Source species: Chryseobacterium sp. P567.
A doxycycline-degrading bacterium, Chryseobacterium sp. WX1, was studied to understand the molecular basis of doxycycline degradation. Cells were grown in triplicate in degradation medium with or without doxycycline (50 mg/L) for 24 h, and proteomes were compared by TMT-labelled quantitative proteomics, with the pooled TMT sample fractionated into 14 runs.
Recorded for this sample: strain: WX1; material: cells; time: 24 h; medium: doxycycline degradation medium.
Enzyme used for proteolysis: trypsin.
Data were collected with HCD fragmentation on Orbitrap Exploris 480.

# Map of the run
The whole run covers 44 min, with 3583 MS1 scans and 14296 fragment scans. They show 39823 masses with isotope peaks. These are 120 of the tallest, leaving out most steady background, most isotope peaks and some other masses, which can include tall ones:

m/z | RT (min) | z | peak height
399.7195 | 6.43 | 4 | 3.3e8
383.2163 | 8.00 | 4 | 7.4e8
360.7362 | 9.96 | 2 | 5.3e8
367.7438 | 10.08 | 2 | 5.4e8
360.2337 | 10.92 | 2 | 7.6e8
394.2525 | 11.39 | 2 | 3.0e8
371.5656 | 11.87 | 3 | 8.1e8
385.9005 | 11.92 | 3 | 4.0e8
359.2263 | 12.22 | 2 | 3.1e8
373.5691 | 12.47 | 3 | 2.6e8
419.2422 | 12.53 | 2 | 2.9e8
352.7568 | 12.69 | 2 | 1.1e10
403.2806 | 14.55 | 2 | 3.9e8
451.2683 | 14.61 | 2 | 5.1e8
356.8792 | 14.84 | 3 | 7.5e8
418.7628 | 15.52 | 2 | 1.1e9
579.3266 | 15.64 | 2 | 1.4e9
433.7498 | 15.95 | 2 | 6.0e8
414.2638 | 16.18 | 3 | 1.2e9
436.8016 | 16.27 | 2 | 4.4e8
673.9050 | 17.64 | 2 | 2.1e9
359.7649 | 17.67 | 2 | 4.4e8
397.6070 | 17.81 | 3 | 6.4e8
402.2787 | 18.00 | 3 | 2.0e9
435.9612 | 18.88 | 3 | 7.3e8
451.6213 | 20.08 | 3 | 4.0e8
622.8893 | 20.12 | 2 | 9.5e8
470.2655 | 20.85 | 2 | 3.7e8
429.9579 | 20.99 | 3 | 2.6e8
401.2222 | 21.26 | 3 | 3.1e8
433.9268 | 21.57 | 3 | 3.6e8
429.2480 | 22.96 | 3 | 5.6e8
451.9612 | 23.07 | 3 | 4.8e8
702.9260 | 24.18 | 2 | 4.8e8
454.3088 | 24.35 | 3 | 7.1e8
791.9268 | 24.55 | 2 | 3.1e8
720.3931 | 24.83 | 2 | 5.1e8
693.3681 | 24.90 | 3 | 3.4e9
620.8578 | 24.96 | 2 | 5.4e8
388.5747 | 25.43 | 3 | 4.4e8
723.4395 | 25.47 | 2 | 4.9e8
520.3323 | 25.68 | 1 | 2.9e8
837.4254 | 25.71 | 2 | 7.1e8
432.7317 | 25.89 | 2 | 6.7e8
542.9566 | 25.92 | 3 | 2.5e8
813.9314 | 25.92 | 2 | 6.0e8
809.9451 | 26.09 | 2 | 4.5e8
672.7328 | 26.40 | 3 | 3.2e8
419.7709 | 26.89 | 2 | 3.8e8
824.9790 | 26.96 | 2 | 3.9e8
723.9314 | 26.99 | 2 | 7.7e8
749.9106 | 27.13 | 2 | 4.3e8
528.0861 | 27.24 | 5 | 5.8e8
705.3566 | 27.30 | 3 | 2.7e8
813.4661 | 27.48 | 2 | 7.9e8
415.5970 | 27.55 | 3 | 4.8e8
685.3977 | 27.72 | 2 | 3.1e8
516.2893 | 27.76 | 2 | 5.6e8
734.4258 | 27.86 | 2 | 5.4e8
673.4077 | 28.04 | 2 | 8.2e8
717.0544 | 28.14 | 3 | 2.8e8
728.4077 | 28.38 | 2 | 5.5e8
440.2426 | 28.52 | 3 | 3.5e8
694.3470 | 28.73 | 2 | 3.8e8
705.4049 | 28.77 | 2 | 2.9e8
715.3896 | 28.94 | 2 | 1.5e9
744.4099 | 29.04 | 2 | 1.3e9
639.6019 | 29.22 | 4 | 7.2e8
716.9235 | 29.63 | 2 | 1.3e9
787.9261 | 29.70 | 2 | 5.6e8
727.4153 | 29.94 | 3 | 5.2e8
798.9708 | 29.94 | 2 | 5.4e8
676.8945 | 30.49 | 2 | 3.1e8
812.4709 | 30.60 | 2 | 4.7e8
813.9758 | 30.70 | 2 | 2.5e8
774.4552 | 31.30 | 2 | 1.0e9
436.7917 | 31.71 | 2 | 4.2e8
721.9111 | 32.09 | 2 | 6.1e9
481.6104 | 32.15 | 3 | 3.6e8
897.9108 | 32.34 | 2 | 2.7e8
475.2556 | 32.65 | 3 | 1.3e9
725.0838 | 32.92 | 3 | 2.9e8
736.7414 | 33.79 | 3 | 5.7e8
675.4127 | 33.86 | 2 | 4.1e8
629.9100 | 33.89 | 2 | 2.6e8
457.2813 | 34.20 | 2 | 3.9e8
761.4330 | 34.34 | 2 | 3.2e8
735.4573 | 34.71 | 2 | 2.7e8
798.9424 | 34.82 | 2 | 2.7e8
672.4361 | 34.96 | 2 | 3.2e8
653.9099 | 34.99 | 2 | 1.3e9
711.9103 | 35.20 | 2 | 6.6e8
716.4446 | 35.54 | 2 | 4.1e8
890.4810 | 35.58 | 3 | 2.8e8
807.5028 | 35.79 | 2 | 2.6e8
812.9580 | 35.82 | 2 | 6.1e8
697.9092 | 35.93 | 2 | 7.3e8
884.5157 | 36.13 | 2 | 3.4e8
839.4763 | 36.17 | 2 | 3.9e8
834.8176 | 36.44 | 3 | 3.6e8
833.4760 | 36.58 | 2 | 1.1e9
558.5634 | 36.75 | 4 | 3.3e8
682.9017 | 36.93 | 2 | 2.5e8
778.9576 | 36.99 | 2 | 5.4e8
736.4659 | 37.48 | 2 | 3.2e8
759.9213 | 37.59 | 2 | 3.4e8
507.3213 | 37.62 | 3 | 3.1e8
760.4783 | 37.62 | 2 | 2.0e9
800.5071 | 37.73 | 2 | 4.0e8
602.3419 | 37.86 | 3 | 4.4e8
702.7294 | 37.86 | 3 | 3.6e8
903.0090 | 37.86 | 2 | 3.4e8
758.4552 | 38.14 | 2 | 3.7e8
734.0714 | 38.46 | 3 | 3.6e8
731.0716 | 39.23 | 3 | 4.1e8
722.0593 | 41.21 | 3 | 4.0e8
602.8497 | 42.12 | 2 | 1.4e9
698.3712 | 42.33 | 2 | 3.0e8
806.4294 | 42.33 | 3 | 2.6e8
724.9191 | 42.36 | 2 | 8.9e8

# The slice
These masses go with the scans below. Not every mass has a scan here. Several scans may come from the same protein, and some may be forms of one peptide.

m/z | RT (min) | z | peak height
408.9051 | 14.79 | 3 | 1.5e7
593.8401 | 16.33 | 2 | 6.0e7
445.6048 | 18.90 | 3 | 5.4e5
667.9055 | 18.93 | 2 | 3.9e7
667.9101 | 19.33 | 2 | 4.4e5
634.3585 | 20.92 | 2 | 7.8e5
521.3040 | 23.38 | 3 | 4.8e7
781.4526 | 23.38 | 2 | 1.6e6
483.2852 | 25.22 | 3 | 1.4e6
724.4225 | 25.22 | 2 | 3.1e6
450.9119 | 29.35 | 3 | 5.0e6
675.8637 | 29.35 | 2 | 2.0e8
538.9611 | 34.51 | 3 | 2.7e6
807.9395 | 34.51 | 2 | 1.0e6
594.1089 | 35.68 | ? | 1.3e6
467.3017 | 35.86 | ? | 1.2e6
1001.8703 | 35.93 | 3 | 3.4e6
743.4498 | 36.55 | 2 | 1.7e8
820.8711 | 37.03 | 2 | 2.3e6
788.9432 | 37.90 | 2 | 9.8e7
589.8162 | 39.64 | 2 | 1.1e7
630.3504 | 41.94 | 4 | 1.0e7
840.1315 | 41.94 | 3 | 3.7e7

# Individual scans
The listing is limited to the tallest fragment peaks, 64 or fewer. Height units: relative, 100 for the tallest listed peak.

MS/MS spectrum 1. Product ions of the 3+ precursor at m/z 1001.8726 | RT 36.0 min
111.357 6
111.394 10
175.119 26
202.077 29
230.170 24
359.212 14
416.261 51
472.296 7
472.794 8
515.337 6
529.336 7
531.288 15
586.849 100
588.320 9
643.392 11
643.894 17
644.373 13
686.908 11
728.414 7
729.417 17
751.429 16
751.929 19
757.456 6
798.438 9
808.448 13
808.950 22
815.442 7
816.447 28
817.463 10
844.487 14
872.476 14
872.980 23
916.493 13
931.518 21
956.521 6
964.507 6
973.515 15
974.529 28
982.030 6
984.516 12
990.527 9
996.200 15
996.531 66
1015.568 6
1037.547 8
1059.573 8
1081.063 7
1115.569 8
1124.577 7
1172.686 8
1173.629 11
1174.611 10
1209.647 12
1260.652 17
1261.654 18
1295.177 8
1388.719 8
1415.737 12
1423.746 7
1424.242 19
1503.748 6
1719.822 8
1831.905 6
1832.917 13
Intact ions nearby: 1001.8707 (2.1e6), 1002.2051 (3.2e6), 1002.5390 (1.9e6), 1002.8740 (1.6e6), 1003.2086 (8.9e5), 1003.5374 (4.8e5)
Proposed peptide: none found

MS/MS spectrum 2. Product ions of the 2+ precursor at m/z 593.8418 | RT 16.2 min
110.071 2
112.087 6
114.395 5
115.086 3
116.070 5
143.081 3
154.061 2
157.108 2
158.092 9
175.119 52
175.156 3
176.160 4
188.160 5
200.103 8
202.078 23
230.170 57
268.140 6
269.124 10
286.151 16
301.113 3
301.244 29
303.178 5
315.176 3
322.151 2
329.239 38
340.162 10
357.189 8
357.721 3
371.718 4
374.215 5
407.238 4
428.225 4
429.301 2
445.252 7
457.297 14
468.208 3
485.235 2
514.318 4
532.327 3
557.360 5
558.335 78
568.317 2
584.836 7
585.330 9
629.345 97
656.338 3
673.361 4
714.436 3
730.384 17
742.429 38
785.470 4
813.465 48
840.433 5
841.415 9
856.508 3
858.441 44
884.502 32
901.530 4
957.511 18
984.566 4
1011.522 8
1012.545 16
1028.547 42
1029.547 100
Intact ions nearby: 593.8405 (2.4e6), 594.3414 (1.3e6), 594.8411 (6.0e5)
Proposed peptide: [TMT6plex]-VQGDIAAQR, firm
Source protein: Peptide chain release factor 1 (prfA, A0A1Z3W5R8, Chryseobacterium indologenes)
Labelled peaks: 629.345 (b4) | 558.335 (y5) | 230.170 (cleaved tag) | 175.119 (y1) | 813.465 (b6) | 858.441 (y8) | 329.239 (b1) | 742.429 (b5) | 884.502 (b7) | 301.244 (a1) | 730.384 (y7) | 286.151 (y2-NH3) | 457.297 (b2) | 585.330 (p-NH3²⁺) | 158.092 (y1-NH3) | 841.415 (y8-NH3) | 200.103 (internal AQ) | 357.189 (y3-NH3) | 445.252 (y4) | 584.836 (p-H2O²⁺) | 112.087 (immonium R-NH3) | 374.215 (y3) | 840.433 (y8-H2O) | 303.178 (y2) | 785.470 (a6) | 428.225 (y4-NH3) | 673.361 (y6) | 514.318 (b3) | 656.338 (y6-NH3) | 856.508 (a7) | 301.113 (internal QGD) | 714.436 (a5) | 115.086 (internal AA-CO) | 143.081 (internal AA) | 157.108 (y1-H2O) | 429.301 (a2)

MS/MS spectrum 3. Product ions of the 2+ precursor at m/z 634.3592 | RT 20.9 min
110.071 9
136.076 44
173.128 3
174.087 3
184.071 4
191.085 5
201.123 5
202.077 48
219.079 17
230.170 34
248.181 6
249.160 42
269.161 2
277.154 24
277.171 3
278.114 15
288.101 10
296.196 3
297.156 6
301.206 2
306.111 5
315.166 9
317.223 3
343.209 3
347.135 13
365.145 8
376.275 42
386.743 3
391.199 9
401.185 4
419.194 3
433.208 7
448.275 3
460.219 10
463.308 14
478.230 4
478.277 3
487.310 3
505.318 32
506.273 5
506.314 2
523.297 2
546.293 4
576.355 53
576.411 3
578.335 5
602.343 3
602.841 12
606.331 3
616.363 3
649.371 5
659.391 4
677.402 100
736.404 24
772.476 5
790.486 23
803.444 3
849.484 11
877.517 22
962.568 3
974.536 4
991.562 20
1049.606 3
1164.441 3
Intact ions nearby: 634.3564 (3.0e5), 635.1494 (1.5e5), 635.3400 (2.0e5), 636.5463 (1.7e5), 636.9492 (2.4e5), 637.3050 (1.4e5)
Proposed peptide: IYNSLTAEK[TMT6plex], tentative / LYNSLTAEK[TMT6plex], tentative
The I/L forms fit the peaks equally well.
Source protein: Cysteine--tRNA ligase (cysS, A0A411DND7, Chryseobacterium indologenes)
Labelled peaks for the leading candidate: 677.402 (y4) | 576.355 (y3) | 136.076 (immonium Y) | 376.275 (y1) | 249.160 (a2) | 230.170 (cleaved tag) | 505.318 (y2) | 277.154 (b2) | 790.486 (y5) | 877.517 (y6) | 991.562 (y7) | 278.114 (internal YN) | 347.135 (internal YNS-H2O) | 460.219 (b4-H2O) | 315.166 (internal NSL) | 391.199 (b3) | 365.145 (internal YNS) | 297.156 (internal NSL-H2O) | 772.476 (y5-H2O) | 201.123 (internal SL) | 478.230 (b4) | 974.536 (y7-NH3) | 659.391 (y4-H2O) | 386.743 (y5-H2O²⁺) | 173.128 (internal SL-CO) | 487.310 (y2-H2O)

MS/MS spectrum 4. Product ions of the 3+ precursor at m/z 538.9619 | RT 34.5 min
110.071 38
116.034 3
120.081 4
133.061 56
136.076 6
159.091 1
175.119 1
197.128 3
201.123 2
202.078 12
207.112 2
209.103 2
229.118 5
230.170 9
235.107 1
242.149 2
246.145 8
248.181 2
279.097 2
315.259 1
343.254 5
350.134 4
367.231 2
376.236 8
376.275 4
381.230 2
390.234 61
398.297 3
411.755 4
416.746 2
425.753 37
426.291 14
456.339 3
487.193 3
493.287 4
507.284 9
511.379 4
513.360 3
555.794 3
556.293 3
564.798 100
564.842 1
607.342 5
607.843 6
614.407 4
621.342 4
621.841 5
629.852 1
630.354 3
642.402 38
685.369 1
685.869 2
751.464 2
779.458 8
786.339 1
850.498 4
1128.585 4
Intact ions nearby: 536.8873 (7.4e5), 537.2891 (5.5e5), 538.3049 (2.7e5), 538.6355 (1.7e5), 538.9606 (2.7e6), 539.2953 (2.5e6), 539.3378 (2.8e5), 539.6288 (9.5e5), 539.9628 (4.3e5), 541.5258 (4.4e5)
Proposed peptide: [TMT6plex]-LLGEHAYDIQIN, firm
Source protein: 3-oxoacyl-[acyl-carrier-protein] synthase 2 (fabF, A0A1Z3W4X1, Chryseobacterium indologenes)
Labelled peaks: 564.798 (b8²⁺) | 390.234 (b5²⁺) | 133.061 (y1) | 110.071 (immonium H) | 642.402 (b4) | 425.753 (b6²⁺) | 507.284 (b7²⁺) | 230.170 (cleaved tag) | 779.458 (b5) | 246.145 (y2) | 136.076 (immonium Y) | 343.254 (b1) | 229.118 (y2-NH3) | 621.841 (b9²⁺ isotope) | 350.134 (internal AYD) | 614.407 (a4) | 1128.585 (b8) | 621.342 (b9²⁺) | 850.498 (b6) | 456.339 (b2) | 487.193 (internal HAYD) | 556.293 (b8-H2O²⁺ isotope) | 555.794 (b8-H2O²⁺) | 513.360 (b3) | 116.034 (y1-NH3) | 751.464 (a5) | 279.097 (internal YD) | 381.230 (b5-H2O²⁺) | 242.149 (internal IQ) | 207.112 (internal AY-CO) | 416.746 (b6-H2O²⁺) | 209.103 (internal HA) | 315.259 (a1) | 235.107 (internal AY) | 685.369 (b10²⁺)

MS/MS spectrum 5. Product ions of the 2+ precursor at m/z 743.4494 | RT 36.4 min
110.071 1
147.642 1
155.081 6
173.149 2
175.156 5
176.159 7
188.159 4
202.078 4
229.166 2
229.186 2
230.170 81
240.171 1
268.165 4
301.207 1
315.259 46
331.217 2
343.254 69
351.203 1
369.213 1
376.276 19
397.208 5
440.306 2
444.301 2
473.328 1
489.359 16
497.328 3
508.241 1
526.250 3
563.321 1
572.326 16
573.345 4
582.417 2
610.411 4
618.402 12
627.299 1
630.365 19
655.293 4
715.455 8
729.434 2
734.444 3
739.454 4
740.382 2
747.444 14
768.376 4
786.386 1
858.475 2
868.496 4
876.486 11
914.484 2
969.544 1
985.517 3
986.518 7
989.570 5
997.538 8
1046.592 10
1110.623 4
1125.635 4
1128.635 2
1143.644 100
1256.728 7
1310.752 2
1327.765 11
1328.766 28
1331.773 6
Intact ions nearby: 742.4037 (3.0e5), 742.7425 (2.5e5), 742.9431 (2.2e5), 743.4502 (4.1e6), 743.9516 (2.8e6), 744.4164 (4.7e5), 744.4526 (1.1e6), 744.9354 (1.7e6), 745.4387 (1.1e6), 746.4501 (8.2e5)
Proposed peptide: [TMT6plex]-IPGLEEELK[TMT6plex], tentative / [TMT6plex]-LPGLEEELK[TMT6plex], tentative
The I/L forms fit the peaks equally well.
Source protein: Peptide chain release factor 1 (prfA, A0A1Z3W5R8, Chryseobacterium indologenes)
Labelled peaks for the leading candidate: 1143.644 (y8) | 230.170 (cleaved tag) | 343.254 (b1) | 315.259 (a1) | 376.276 (y1) | 489.359 (y2) | 572.326 (y8²⁺) | 747.444 (y4) | 618.402 (y3) | 876.486 (y5) | 1046.592 (y7) | 997.538 (b7) | 155.081 (internal PG) | 397.208 (internal PGLE) | 989.570 (y6) | 655.293 (internal PGLEEE) | 739.454 (b5) | 868.496 (b6) | 268.165 (internal PGL) | 1125.635 (y8-H2O) | 1110.623 (b8) | 610.411 (b4) | 526.250 (internal PGLEE) | 734.444 (p-H2O²⁺) | 497.328 (b3) | 858.475 (y5-H2O) | 582.417 (a4) | 729.434 (y4-H2O) | 440.306 (b2) | 969.544 (a7) | 563.321 (y8-H2O²⁺)

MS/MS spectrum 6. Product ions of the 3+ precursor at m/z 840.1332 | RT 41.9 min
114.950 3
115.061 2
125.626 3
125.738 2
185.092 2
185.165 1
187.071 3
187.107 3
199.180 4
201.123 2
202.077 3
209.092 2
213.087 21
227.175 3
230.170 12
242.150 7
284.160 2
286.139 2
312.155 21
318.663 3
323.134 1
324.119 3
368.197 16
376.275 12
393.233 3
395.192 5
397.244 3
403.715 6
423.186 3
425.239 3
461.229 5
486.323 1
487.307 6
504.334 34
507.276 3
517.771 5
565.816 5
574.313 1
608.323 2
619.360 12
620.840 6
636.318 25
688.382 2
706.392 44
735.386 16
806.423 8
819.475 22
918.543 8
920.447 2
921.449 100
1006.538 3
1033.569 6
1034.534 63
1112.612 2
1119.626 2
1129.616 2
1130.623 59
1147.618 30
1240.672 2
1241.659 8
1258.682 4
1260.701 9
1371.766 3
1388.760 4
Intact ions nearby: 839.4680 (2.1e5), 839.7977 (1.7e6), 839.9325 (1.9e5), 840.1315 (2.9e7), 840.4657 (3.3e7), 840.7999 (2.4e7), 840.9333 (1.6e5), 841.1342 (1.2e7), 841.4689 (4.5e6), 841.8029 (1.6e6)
Proposed peptide: [TMT6plex]-YNEVADLIIQPDVISDQK[TMT6plex], firm
Source protein: Peptide chain release factor 1 (prfA, A0A1Z3W5R8, Chryseobacterium indologenes)
Labelled peaks: 921.449 (b6) | 1034.534 (b7) | 1130.623 (y8) | 706.392 (y4) | 504.334 (y2) | 1147.618 (b8) | 636.318 (b3) | 819.475 (y5) | 213.087 (internal PD) | 312.155 (internal PDV) | 735.386 (b4) | 619.360 (y3) | 376.275 (y1) | 230.170 (cleaved tag) | 1260.701 (b9) | 918.543 (y6) | 806.423 (b5) | 1241.659 (y9-NH3) | 242.150 (internal IQ) | 620.840 (y9-H2O²⁺) | 1033.569 (y7) | 487.307 (y2-NH3) | 565.816 (y8²⁺) | 199.180 (internal LI-CO) | 1258.682 (y9) | 1388.760 (b10) | 1371.766 (y10) | 507.276 (b2) | 227.175 (internal LI) | 1006.538 (a7) | 425.239 (internal PDVI) | 187.071 (internal AD) | 393.233 (b1) | 185.092 (internal PD-CO) | 1112.612 (y8-H2O) | 286.139 (internal VAD) | 1119.626 (a8) | 201.123 (internal IS) | 1240.672 (y9-H2O) | 1129.616 (b8-H2O) | 688.382 (y4-H2O) | 608.323 (a3) | 486.323 (y2-H2O)

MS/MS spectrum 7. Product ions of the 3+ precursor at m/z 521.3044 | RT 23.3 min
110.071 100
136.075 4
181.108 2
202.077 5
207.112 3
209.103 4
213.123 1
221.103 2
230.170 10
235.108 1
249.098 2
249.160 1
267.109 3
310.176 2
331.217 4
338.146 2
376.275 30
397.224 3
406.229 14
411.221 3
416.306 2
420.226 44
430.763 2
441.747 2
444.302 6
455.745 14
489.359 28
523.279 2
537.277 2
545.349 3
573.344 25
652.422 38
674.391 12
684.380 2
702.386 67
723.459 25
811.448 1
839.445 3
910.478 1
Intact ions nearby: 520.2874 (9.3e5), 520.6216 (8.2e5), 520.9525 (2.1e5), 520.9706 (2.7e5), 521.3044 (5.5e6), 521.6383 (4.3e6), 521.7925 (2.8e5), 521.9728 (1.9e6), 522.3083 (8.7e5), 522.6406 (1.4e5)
Proposed peptide: [TMT6plex]-TIEEHAYIK[TMT6plex], firm
Source protein: PspC domain-containing protein (EG352_09200, A0AAD0YTD3, Chryseobacterium indologenes)
Labelled peaks: 110.071 (immonium H) | 702.386 (b4) | 420.226 (b5²⁺) | 652.422 (y3) | 376.275 (y1) | 489.359 (y2) | 723.459 (y4) | 573.344 (b3) | 455.745 (b6²⁺) | 674.391 (a4) | 230.170 (cleaved tag) | 444.302 (b2) | 331.217 (b1) | 136.075 (immonium Y) | 209.103 (internal HA) | 267.109 (internal EH) | 411.221 (b5-H2O²⁺) | 545.349 (a3) | 839.445 (b5) | 207.112 (internal AY-CO) | 249.098 (internal EH-H2O) | 537.277 (b7²⁺) | 430.763 (y5²⁺) | 181.108 (internal HA-CO) | 338.146 (internal EHA) | 416.306 (a2) | 684.380 (b4-H2O) | 910.478 (b6) | 811.448 (a5) | 235.108 (internal AY)

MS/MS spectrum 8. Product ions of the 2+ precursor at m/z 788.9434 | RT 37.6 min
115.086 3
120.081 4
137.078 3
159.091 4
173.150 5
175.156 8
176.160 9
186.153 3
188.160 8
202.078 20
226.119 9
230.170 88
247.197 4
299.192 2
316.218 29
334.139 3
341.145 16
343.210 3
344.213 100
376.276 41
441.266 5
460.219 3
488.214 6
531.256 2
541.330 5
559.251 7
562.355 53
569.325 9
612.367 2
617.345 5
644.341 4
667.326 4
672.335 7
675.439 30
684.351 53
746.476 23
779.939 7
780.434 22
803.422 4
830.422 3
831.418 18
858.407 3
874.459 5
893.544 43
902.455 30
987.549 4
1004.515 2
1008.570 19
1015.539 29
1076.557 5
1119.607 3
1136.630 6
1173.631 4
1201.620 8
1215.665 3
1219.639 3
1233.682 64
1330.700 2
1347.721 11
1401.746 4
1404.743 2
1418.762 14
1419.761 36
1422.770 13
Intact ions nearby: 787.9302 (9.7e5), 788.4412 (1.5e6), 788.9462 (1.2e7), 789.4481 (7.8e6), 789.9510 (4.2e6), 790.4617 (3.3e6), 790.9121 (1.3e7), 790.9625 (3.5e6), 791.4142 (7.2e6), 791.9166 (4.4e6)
Proposed peptide: [TMT6plex]-NPQDFALWK[TMT6plex], good
Source protein: Cysteine--tRNA ligase (cysS, A0A411DND7, Chryseobacterium indologenes)
Labelled peaks: 344.213 (b1) | 230.170 (cleaved tag) | 1233.682 (y8) | 562.355 (y2) | 684.351 (b4) | 893.544 (y5) | 376.276 (y1) | 902.455 (b6) | 675.439 (y3) | 316.218 (a1) | 1015.539 (b7) | 746.476 (y4) | 780.434 (p-NH3²⁺) | 1008.570 (y6) | 831.418 (b5) | 341.145 (internal PQD) | 226.119 (internal PQ) | 569.325 (b3) | 1201.620 (b8) | 779.939 (p-H2O²⁺) | 559.251 (internal PQDFA) | 672.335 (internal PQDFAL) | 488.214 (internal PQDF) | 1136.630 (y7) | 617.345 (y8²⁺) | 541.330 (a3) | 874.459 (a6) | 441.266 (b2) | 987.549 (a7) | 159.091 (immonium W) | 667.326 (b4-NH3) | 120.081 (immonium F) | 803.422 (a5) | 1173.631 (a8) | 1119.607 (y7-NH3) | 1215.665 (y8-H2O) | 334.139 (internal DFA)

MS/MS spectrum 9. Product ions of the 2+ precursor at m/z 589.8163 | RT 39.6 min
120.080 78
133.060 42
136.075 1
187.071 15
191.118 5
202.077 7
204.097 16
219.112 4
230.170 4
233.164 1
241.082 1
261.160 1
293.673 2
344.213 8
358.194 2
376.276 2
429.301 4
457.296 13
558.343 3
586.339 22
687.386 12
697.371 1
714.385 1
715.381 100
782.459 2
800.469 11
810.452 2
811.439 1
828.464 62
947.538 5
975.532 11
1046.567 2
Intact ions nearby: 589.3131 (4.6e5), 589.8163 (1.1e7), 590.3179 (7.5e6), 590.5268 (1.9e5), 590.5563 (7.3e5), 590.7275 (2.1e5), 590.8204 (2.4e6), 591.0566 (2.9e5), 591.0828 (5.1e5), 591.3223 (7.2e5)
Proposed peptide: [TMT6plex]-NIEELFAN, firm
Source protein: Cysteine--tRNA ligase (cysS, A0A411DND7, Chryseobacterium indologenes)
Labelled peaks: 715.381 (b4) | 120.080 (immonium F) | 828.464 (b5) | 133.060 (y1) | 586.339 (b3) | 204.097 (y2) | 187.071 (y2-NH3) | 457.296 (b2) | 687.386 (a4) | 800.469 (a5) | 975.532 (b6) | 344.213 (b1) | 191.118 (internal FA-CO) | 947.538 (a6) | 429.301 (a2) | 219.112 (internal FA) | 230.170 (cleaved tag) | 558.343 (a3) | 1046.567 (b7) | 810.452 (b5-H2O) | 233.164 (internal LF-CO) | 261.160 (internal LF) | 697.371 (b4-H2O) | 811.439 (b5-NH3)

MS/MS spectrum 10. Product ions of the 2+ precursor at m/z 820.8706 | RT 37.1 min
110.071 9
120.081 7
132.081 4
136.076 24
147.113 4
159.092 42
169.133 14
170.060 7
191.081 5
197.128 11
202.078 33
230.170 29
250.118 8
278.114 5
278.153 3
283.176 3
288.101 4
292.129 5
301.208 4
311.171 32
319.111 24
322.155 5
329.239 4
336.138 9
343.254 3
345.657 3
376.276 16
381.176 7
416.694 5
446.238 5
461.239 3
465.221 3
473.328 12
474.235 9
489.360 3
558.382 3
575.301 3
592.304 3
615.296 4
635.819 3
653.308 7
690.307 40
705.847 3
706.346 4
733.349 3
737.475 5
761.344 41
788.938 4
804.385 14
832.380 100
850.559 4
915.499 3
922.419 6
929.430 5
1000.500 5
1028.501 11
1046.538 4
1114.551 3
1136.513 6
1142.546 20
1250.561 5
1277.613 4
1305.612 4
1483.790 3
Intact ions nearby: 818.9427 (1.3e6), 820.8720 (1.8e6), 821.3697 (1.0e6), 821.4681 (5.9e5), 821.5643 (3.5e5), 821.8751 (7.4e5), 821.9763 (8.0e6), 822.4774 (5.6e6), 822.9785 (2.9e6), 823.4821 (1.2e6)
Proposed peptide: [TMT6plex]-AC[Carbamidomethyl]NDAAPVNYWM, firm
Source protein: Cysteine--tRNA ligase (cysS, A0A411DND7, Chryseobacterium indologenes)
Labelled peaks: 832.380 (b6) | 159.092 (immonium W) | 761.344 (b5) | 690.307 (b4) | 311.171 (internal PVN) | 230.170 (cleaved tag) | 136.076 (immonium Y) | 1142.546 (b9) | 804.385 (a6) | 169.133 (internal PV-CO) | 1028.501 (b8) | 197.128 (internal PV) | 474.235 (internal PVNY) | 336.138 (y2) | 250.118 (internal NY-CO) | 929.430 (b7) | 278.114 (internal NY) | 1305.612 (b10) | 1277.613 (a10) | 301.208 (b1) | 733.349 (a5) | 461.239 (b2) | 1114.551 (a9)

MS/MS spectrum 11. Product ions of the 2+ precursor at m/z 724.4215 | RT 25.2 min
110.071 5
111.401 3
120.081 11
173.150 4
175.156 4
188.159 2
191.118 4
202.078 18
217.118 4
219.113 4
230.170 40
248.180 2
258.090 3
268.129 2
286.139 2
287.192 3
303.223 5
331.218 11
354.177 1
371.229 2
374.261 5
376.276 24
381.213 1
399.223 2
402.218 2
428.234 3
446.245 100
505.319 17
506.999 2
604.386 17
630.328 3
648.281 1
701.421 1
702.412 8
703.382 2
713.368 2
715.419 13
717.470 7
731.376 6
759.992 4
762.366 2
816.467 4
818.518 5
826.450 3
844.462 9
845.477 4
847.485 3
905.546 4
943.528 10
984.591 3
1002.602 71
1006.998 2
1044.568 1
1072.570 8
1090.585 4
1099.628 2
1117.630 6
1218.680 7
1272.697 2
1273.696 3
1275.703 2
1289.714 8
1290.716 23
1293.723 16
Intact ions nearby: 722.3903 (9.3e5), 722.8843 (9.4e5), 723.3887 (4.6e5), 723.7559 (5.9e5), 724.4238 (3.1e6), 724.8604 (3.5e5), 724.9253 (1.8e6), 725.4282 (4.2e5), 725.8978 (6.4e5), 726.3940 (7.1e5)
Proposed peptide: [TMT6plex]-TDPSTIVEK[TMT6plex], firm
Source protein: Metallophosphoesterase (EU348_14125, A0A411DPF9, Chryseobacterium indologenes)
Labelled peaks: 446.245 (b2) | 1002.602 (y7) | 230.170 (cleaved tag) | 376.276 (y1) | 505.319 (y2) | 604.386 (y3) | 715.419 (p-H2O²⁺) | 331.218 (b1) | 943.528 (b7) | 844.462 (b6) | 1072.570 (b8) | 717.470 (y4) | 1117.630 (y8) | 731.376 (b5) | 818.518 (y5) | 303.223 (a1) | 905.546 (y6) | 816.467 (a6) | 984.591 (y7-H2O) | 428.234 (b2-H2O) | 826.450 (b6-H2O) | 630.328 (b4) | 703.382 (a5) | 286.139 (internal PST) | 268.129 (internal PST-H2O) | 399.223 (internal PSTI) | 713.368 (b5-H2O) | 1099.628 (y8-H2O)

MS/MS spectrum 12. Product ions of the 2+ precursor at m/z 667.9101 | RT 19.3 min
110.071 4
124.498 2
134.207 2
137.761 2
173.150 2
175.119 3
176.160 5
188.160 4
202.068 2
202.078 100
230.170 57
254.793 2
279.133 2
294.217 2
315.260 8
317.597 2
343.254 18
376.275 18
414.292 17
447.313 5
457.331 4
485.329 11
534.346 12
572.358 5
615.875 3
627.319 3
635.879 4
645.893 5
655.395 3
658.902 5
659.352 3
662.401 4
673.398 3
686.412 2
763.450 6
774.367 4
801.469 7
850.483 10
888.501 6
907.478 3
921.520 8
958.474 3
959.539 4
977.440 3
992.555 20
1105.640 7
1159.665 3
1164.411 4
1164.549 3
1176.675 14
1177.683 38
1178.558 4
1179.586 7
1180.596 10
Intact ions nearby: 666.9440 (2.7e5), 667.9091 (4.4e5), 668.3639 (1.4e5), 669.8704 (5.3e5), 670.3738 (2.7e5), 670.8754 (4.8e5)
Proposed peptide: [TMT6plex]-LAASTQSAK[TMT6plex], good
Source protein: dCMP deaminase family protein (EG352_13550, A0A1Z3W5J1, Chryseobacterium indologenes)
Labelled peaks: 230.170 (cleaved tag) | 992.555 (y8) | 343.254 (b1) | 376.275 (y1) | 414.292 (b2) | 534.346 (y3) | 485.329 (b3) | 850.483 (y6) | 315.260 (a1) | 921.520 (y7) | 801.469 (b6) | 763.450 (y5) | 888.501 (b7) | 658.902 (p-H2O²⁺) | 447.313 (y2) | 572.358 (b4) | 662.401 (y4) | 959.539 (b8) | 457.331 (a3) | 655.395 (b5-H2O)

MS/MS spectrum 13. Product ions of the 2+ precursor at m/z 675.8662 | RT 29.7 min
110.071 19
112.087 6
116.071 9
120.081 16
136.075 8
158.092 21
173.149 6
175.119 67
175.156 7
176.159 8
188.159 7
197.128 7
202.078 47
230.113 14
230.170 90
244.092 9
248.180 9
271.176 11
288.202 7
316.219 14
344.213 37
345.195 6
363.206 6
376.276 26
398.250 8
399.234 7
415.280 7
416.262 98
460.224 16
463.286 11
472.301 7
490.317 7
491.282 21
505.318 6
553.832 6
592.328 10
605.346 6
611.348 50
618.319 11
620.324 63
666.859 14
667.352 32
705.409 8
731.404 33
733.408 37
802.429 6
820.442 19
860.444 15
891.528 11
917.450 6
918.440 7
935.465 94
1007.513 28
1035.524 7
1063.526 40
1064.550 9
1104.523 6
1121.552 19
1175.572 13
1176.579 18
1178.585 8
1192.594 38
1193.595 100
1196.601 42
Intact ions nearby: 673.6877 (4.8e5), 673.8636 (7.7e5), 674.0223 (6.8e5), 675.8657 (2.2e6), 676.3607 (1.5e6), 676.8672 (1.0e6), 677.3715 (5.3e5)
Proposed peptide: [TMT6plex]-NFELSDQIR, firm
Source protein: Cysteine--tRNA ligase (cysS, A0A411DND7, Chryseobacterium indologenes)
Labelled peaks: 416.262 (y3) | 935.465 (b6) | 230.170 (cleaved tag) | 175.119 (y1) | 620.324 (b3) | 1063.526 (b7) | 733.408 (b4) | 344.213 (b1) | 731.404 (y6) | 667.352 (p-NH3²⁺) | 1007.513 (y8) | 491.282 (b2) | 158.092 (y1-NH3) | 820.442 (b5) | 120.081 (immonium F) | 860.444 (y7) | 316.219 (a1) | 666.859 (p-H2O²⁺) | 271.176 (y2-NH3) | 463.286 (a2) | 618.319 (y5) | 592.328 (a3) | 244.092 (internal DQ) | 398.250 (y3-H2O) | 705.409 (a4) | 288.202 (y2) | 918.440 (b6-NH3) | 1035.524 (a7) | 399.234 (y3-NH3) | 112.087 (immonium R-NH3) | 802.429 (b5-H2O) | 917.450 (b6-H2O)

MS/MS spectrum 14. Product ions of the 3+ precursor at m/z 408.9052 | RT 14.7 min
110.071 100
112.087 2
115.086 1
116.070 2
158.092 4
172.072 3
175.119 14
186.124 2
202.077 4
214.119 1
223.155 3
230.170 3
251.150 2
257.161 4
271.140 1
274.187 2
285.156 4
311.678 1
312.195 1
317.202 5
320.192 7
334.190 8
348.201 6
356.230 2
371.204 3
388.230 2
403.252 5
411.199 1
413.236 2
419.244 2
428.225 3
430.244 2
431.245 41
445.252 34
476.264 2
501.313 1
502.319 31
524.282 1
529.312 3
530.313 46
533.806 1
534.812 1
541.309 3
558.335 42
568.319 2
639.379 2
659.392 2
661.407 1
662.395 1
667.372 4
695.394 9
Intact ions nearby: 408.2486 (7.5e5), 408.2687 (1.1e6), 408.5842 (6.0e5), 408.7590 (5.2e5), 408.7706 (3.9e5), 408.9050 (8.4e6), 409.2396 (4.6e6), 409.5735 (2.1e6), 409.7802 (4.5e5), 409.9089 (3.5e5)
Proposed peptide: [TMT6plex]-SNVHLGNVR, firm
Source protein: Cysteine--tRNA ligase (cysS, A0A411DND7, Chryseobacterium indologenes)
Labelled peaks: 110.071 (immonium H) | 530.313 (b3) | 558.335 (y5) | 431.245 (b2) | 445.252 (y4) | 502.319 (a3) | 175.119 (y1) | 695.394 (y6) | 334.190 (b4²⁺) | 348.201 (y6²⁺) | 403.252 (a2) | 317.202 (b1) | 285.156 (internal LGN) | 158.092 (y1-NH3) | 667.372 (b4) | 257.161 (y2-NH3) | 230.170 (cleaved tag) | 223.155 (internal HL-CO) | 172.072 (internal GN) | 428.225 (y4-NH3) | 541.309 (y5-NH3) | 371.204 (y3-NH3) | 251.150 (internal HL) | 419.244 (b6²⁺) | 388.230 (y3) | 476.264 (b7²⁺) | 413.236 (b2-H2O) | 112.087 (immonium R-NH3) | 274.187 (y2) | 639.379 (a4) | 186.124 (internal NV-CO) | 271.140 (internal GNV) | 214.119 (internal NV)

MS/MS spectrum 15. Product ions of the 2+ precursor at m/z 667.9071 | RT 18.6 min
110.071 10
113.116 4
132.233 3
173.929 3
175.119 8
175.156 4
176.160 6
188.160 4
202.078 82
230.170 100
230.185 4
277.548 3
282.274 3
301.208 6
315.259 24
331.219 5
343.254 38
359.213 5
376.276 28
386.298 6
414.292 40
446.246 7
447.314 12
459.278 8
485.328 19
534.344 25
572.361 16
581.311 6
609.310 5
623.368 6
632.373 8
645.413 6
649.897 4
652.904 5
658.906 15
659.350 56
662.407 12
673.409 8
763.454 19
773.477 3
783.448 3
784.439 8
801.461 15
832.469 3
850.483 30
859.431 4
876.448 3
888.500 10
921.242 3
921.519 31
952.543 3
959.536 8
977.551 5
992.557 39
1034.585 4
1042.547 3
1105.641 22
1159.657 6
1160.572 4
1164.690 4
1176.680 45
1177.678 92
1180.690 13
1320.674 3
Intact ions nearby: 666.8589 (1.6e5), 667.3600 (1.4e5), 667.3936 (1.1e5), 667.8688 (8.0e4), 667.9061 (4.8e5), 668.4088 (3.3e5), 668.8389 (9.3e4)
Same precursor as scan 12. Recurring here: that scan's y1, y2, y3, y4, y5, y6, y7 and y8.
Proposed peptide: [TMT6plex]-LAASTQSAK[TMT6plex], firm
Source protein: dCMP deaminase family protein (EG352_13550, A0A1Z3W5J1, Chryseobacterium indologenes)
Labelled peaks: 230.170 (cleaved tag) | 414.292 (b2) | 992.557 (y8) | 343.254 (b1) | 921.519 (y7) | 850.483 (y6) | 376.276 (y1) | 534.344 (y3) | 315.259 (a1) | 763.454 (y5) | 485.328 (b3) | 572.361 (b4) | 801.461 (b6) | 658.906 (p-H2O²⁺) | 447.314 (y2) | 662.407 (y4) | 888.500 (b7) | 784.439 (b6-NH3) | 959.536 (b8) | 673.409 (b5) | 386.298 (a2) | 645.413 (a5) | 832.469 (y6-H2O) | 773.477 (a6)

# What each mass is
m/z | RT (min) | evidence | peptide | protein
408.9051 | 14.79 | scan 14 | [TMT6plex]-SNVHLGNVR | cysS
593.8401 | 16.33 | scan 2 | [TMT6plex]-VQGDIAAQR | prfA
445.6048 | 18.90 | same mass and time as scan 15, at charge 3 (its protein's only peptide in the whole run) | [TMT6plex]-LAASTQSAK[TMT6plex] | dCMP deaminase family protein (A0A1Z3W5J1) (rests on one peptide)
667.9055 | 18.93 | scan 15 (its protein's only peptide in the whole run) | [TMT6plex]-LAASTQSAK[TMT6plex] | dCMP deaminase family protein (A0A1Z3W5J1) (rests on one peptide)
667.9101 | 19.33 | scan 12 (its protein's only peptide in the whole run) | [TMT6plex]-LAASTQSAK[TMT6plex] | dCMP deaminase family protein (A0A1Z3W5J1) (rests on one peptide)
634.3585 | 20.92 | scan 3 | IYNSLTAEK[TMT6plex] (I or L uncertain) | cysS
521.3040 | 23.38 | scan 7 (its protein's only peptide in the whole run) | [TMT6plex]-TIEEHAYIK[TMT6plex] | PspC domain-containing protein (A0AAD0YTD3) (rests on one peptide)
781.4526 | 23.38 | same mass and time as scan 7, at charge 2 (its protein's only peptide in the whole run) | [TMT6plex]-TIEEHAYIK[TMT6plex] | PspC domain-containing protein (A0AAD0YTD3) (rests on one peptide)
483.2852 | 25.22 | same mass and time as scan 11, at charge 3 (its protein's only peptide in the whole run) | [TMT6plex]-TDPSTIVEK[TMT6plex] | Metallophosphoesterase (A0A411DPF9) (rests on one peptide)
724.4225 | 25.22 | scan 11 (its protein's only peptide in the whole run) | [TMT6plex]-TDPSTIVEK[TMT6plex] | Metallophosphoesterase (A0A411DPF9) (rests on one peptide)
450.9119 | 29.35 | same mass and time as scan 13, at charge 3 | [TMT6plex]-NFELSDQIR | cysS
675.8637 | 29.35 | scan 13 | [TMT6plex]-NFELSDQIR | cysS
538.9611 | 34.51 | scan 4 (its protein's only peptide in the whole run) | [TMT6plex]-LLGEHAYDIQIN | fabF (rests on one peptide)
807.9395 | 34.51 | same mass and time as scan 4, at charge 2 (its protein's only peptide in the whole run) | [TMT6plex]-LLGEHAYDIQIN | fabF (rests on one peptide)
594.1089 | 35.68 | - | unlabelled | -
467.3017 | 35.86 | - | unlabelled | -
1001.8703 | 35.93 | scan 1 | unlabelled | -
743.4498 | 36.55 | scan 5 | [TMT6plex]-IPGLEEELK[TMT6plex] (I or L uncertain) | prfA
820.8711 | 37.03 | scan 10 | [TMT6plex]-AC[Carbamidomethyl]NDAAPVNYWM | cysS
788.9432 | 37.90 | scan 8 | [TMT6plex]-NPQDFALWK[TMT6plex] | cysS
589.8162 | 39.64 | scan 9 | [TMT6plex]-NIEELFAN | cysS
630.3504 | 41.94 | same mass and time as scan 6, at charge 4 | [TMT6plex]-YNEVADLIIQPDVISDQK[TMT6plex] | prfA
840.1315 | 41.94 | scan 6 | [TMT6plex]-YNEVADLIIQPDVISDQK[TMT6plex] | prfA

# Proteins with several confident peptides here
- Scans 2, 5 and 6: 3 peptides of Peptide chain release factor 1 (prfA, A0A1Z3W5R8, Chryseobacterium indologenes). These scans cover residues 16-33, 92-100 and 287-295 of its 361 residues.
- Scans 3, 8, 9, 10, 13 and 14: 6 peptides of Cysteine--tRNA ligase (cysS, A0A411DND7, Chryseobacterium indologenes). These scans cover residues 5-13, 35-43, 173-180, 192-200, 260-271 and 458-466 of its 488 residues.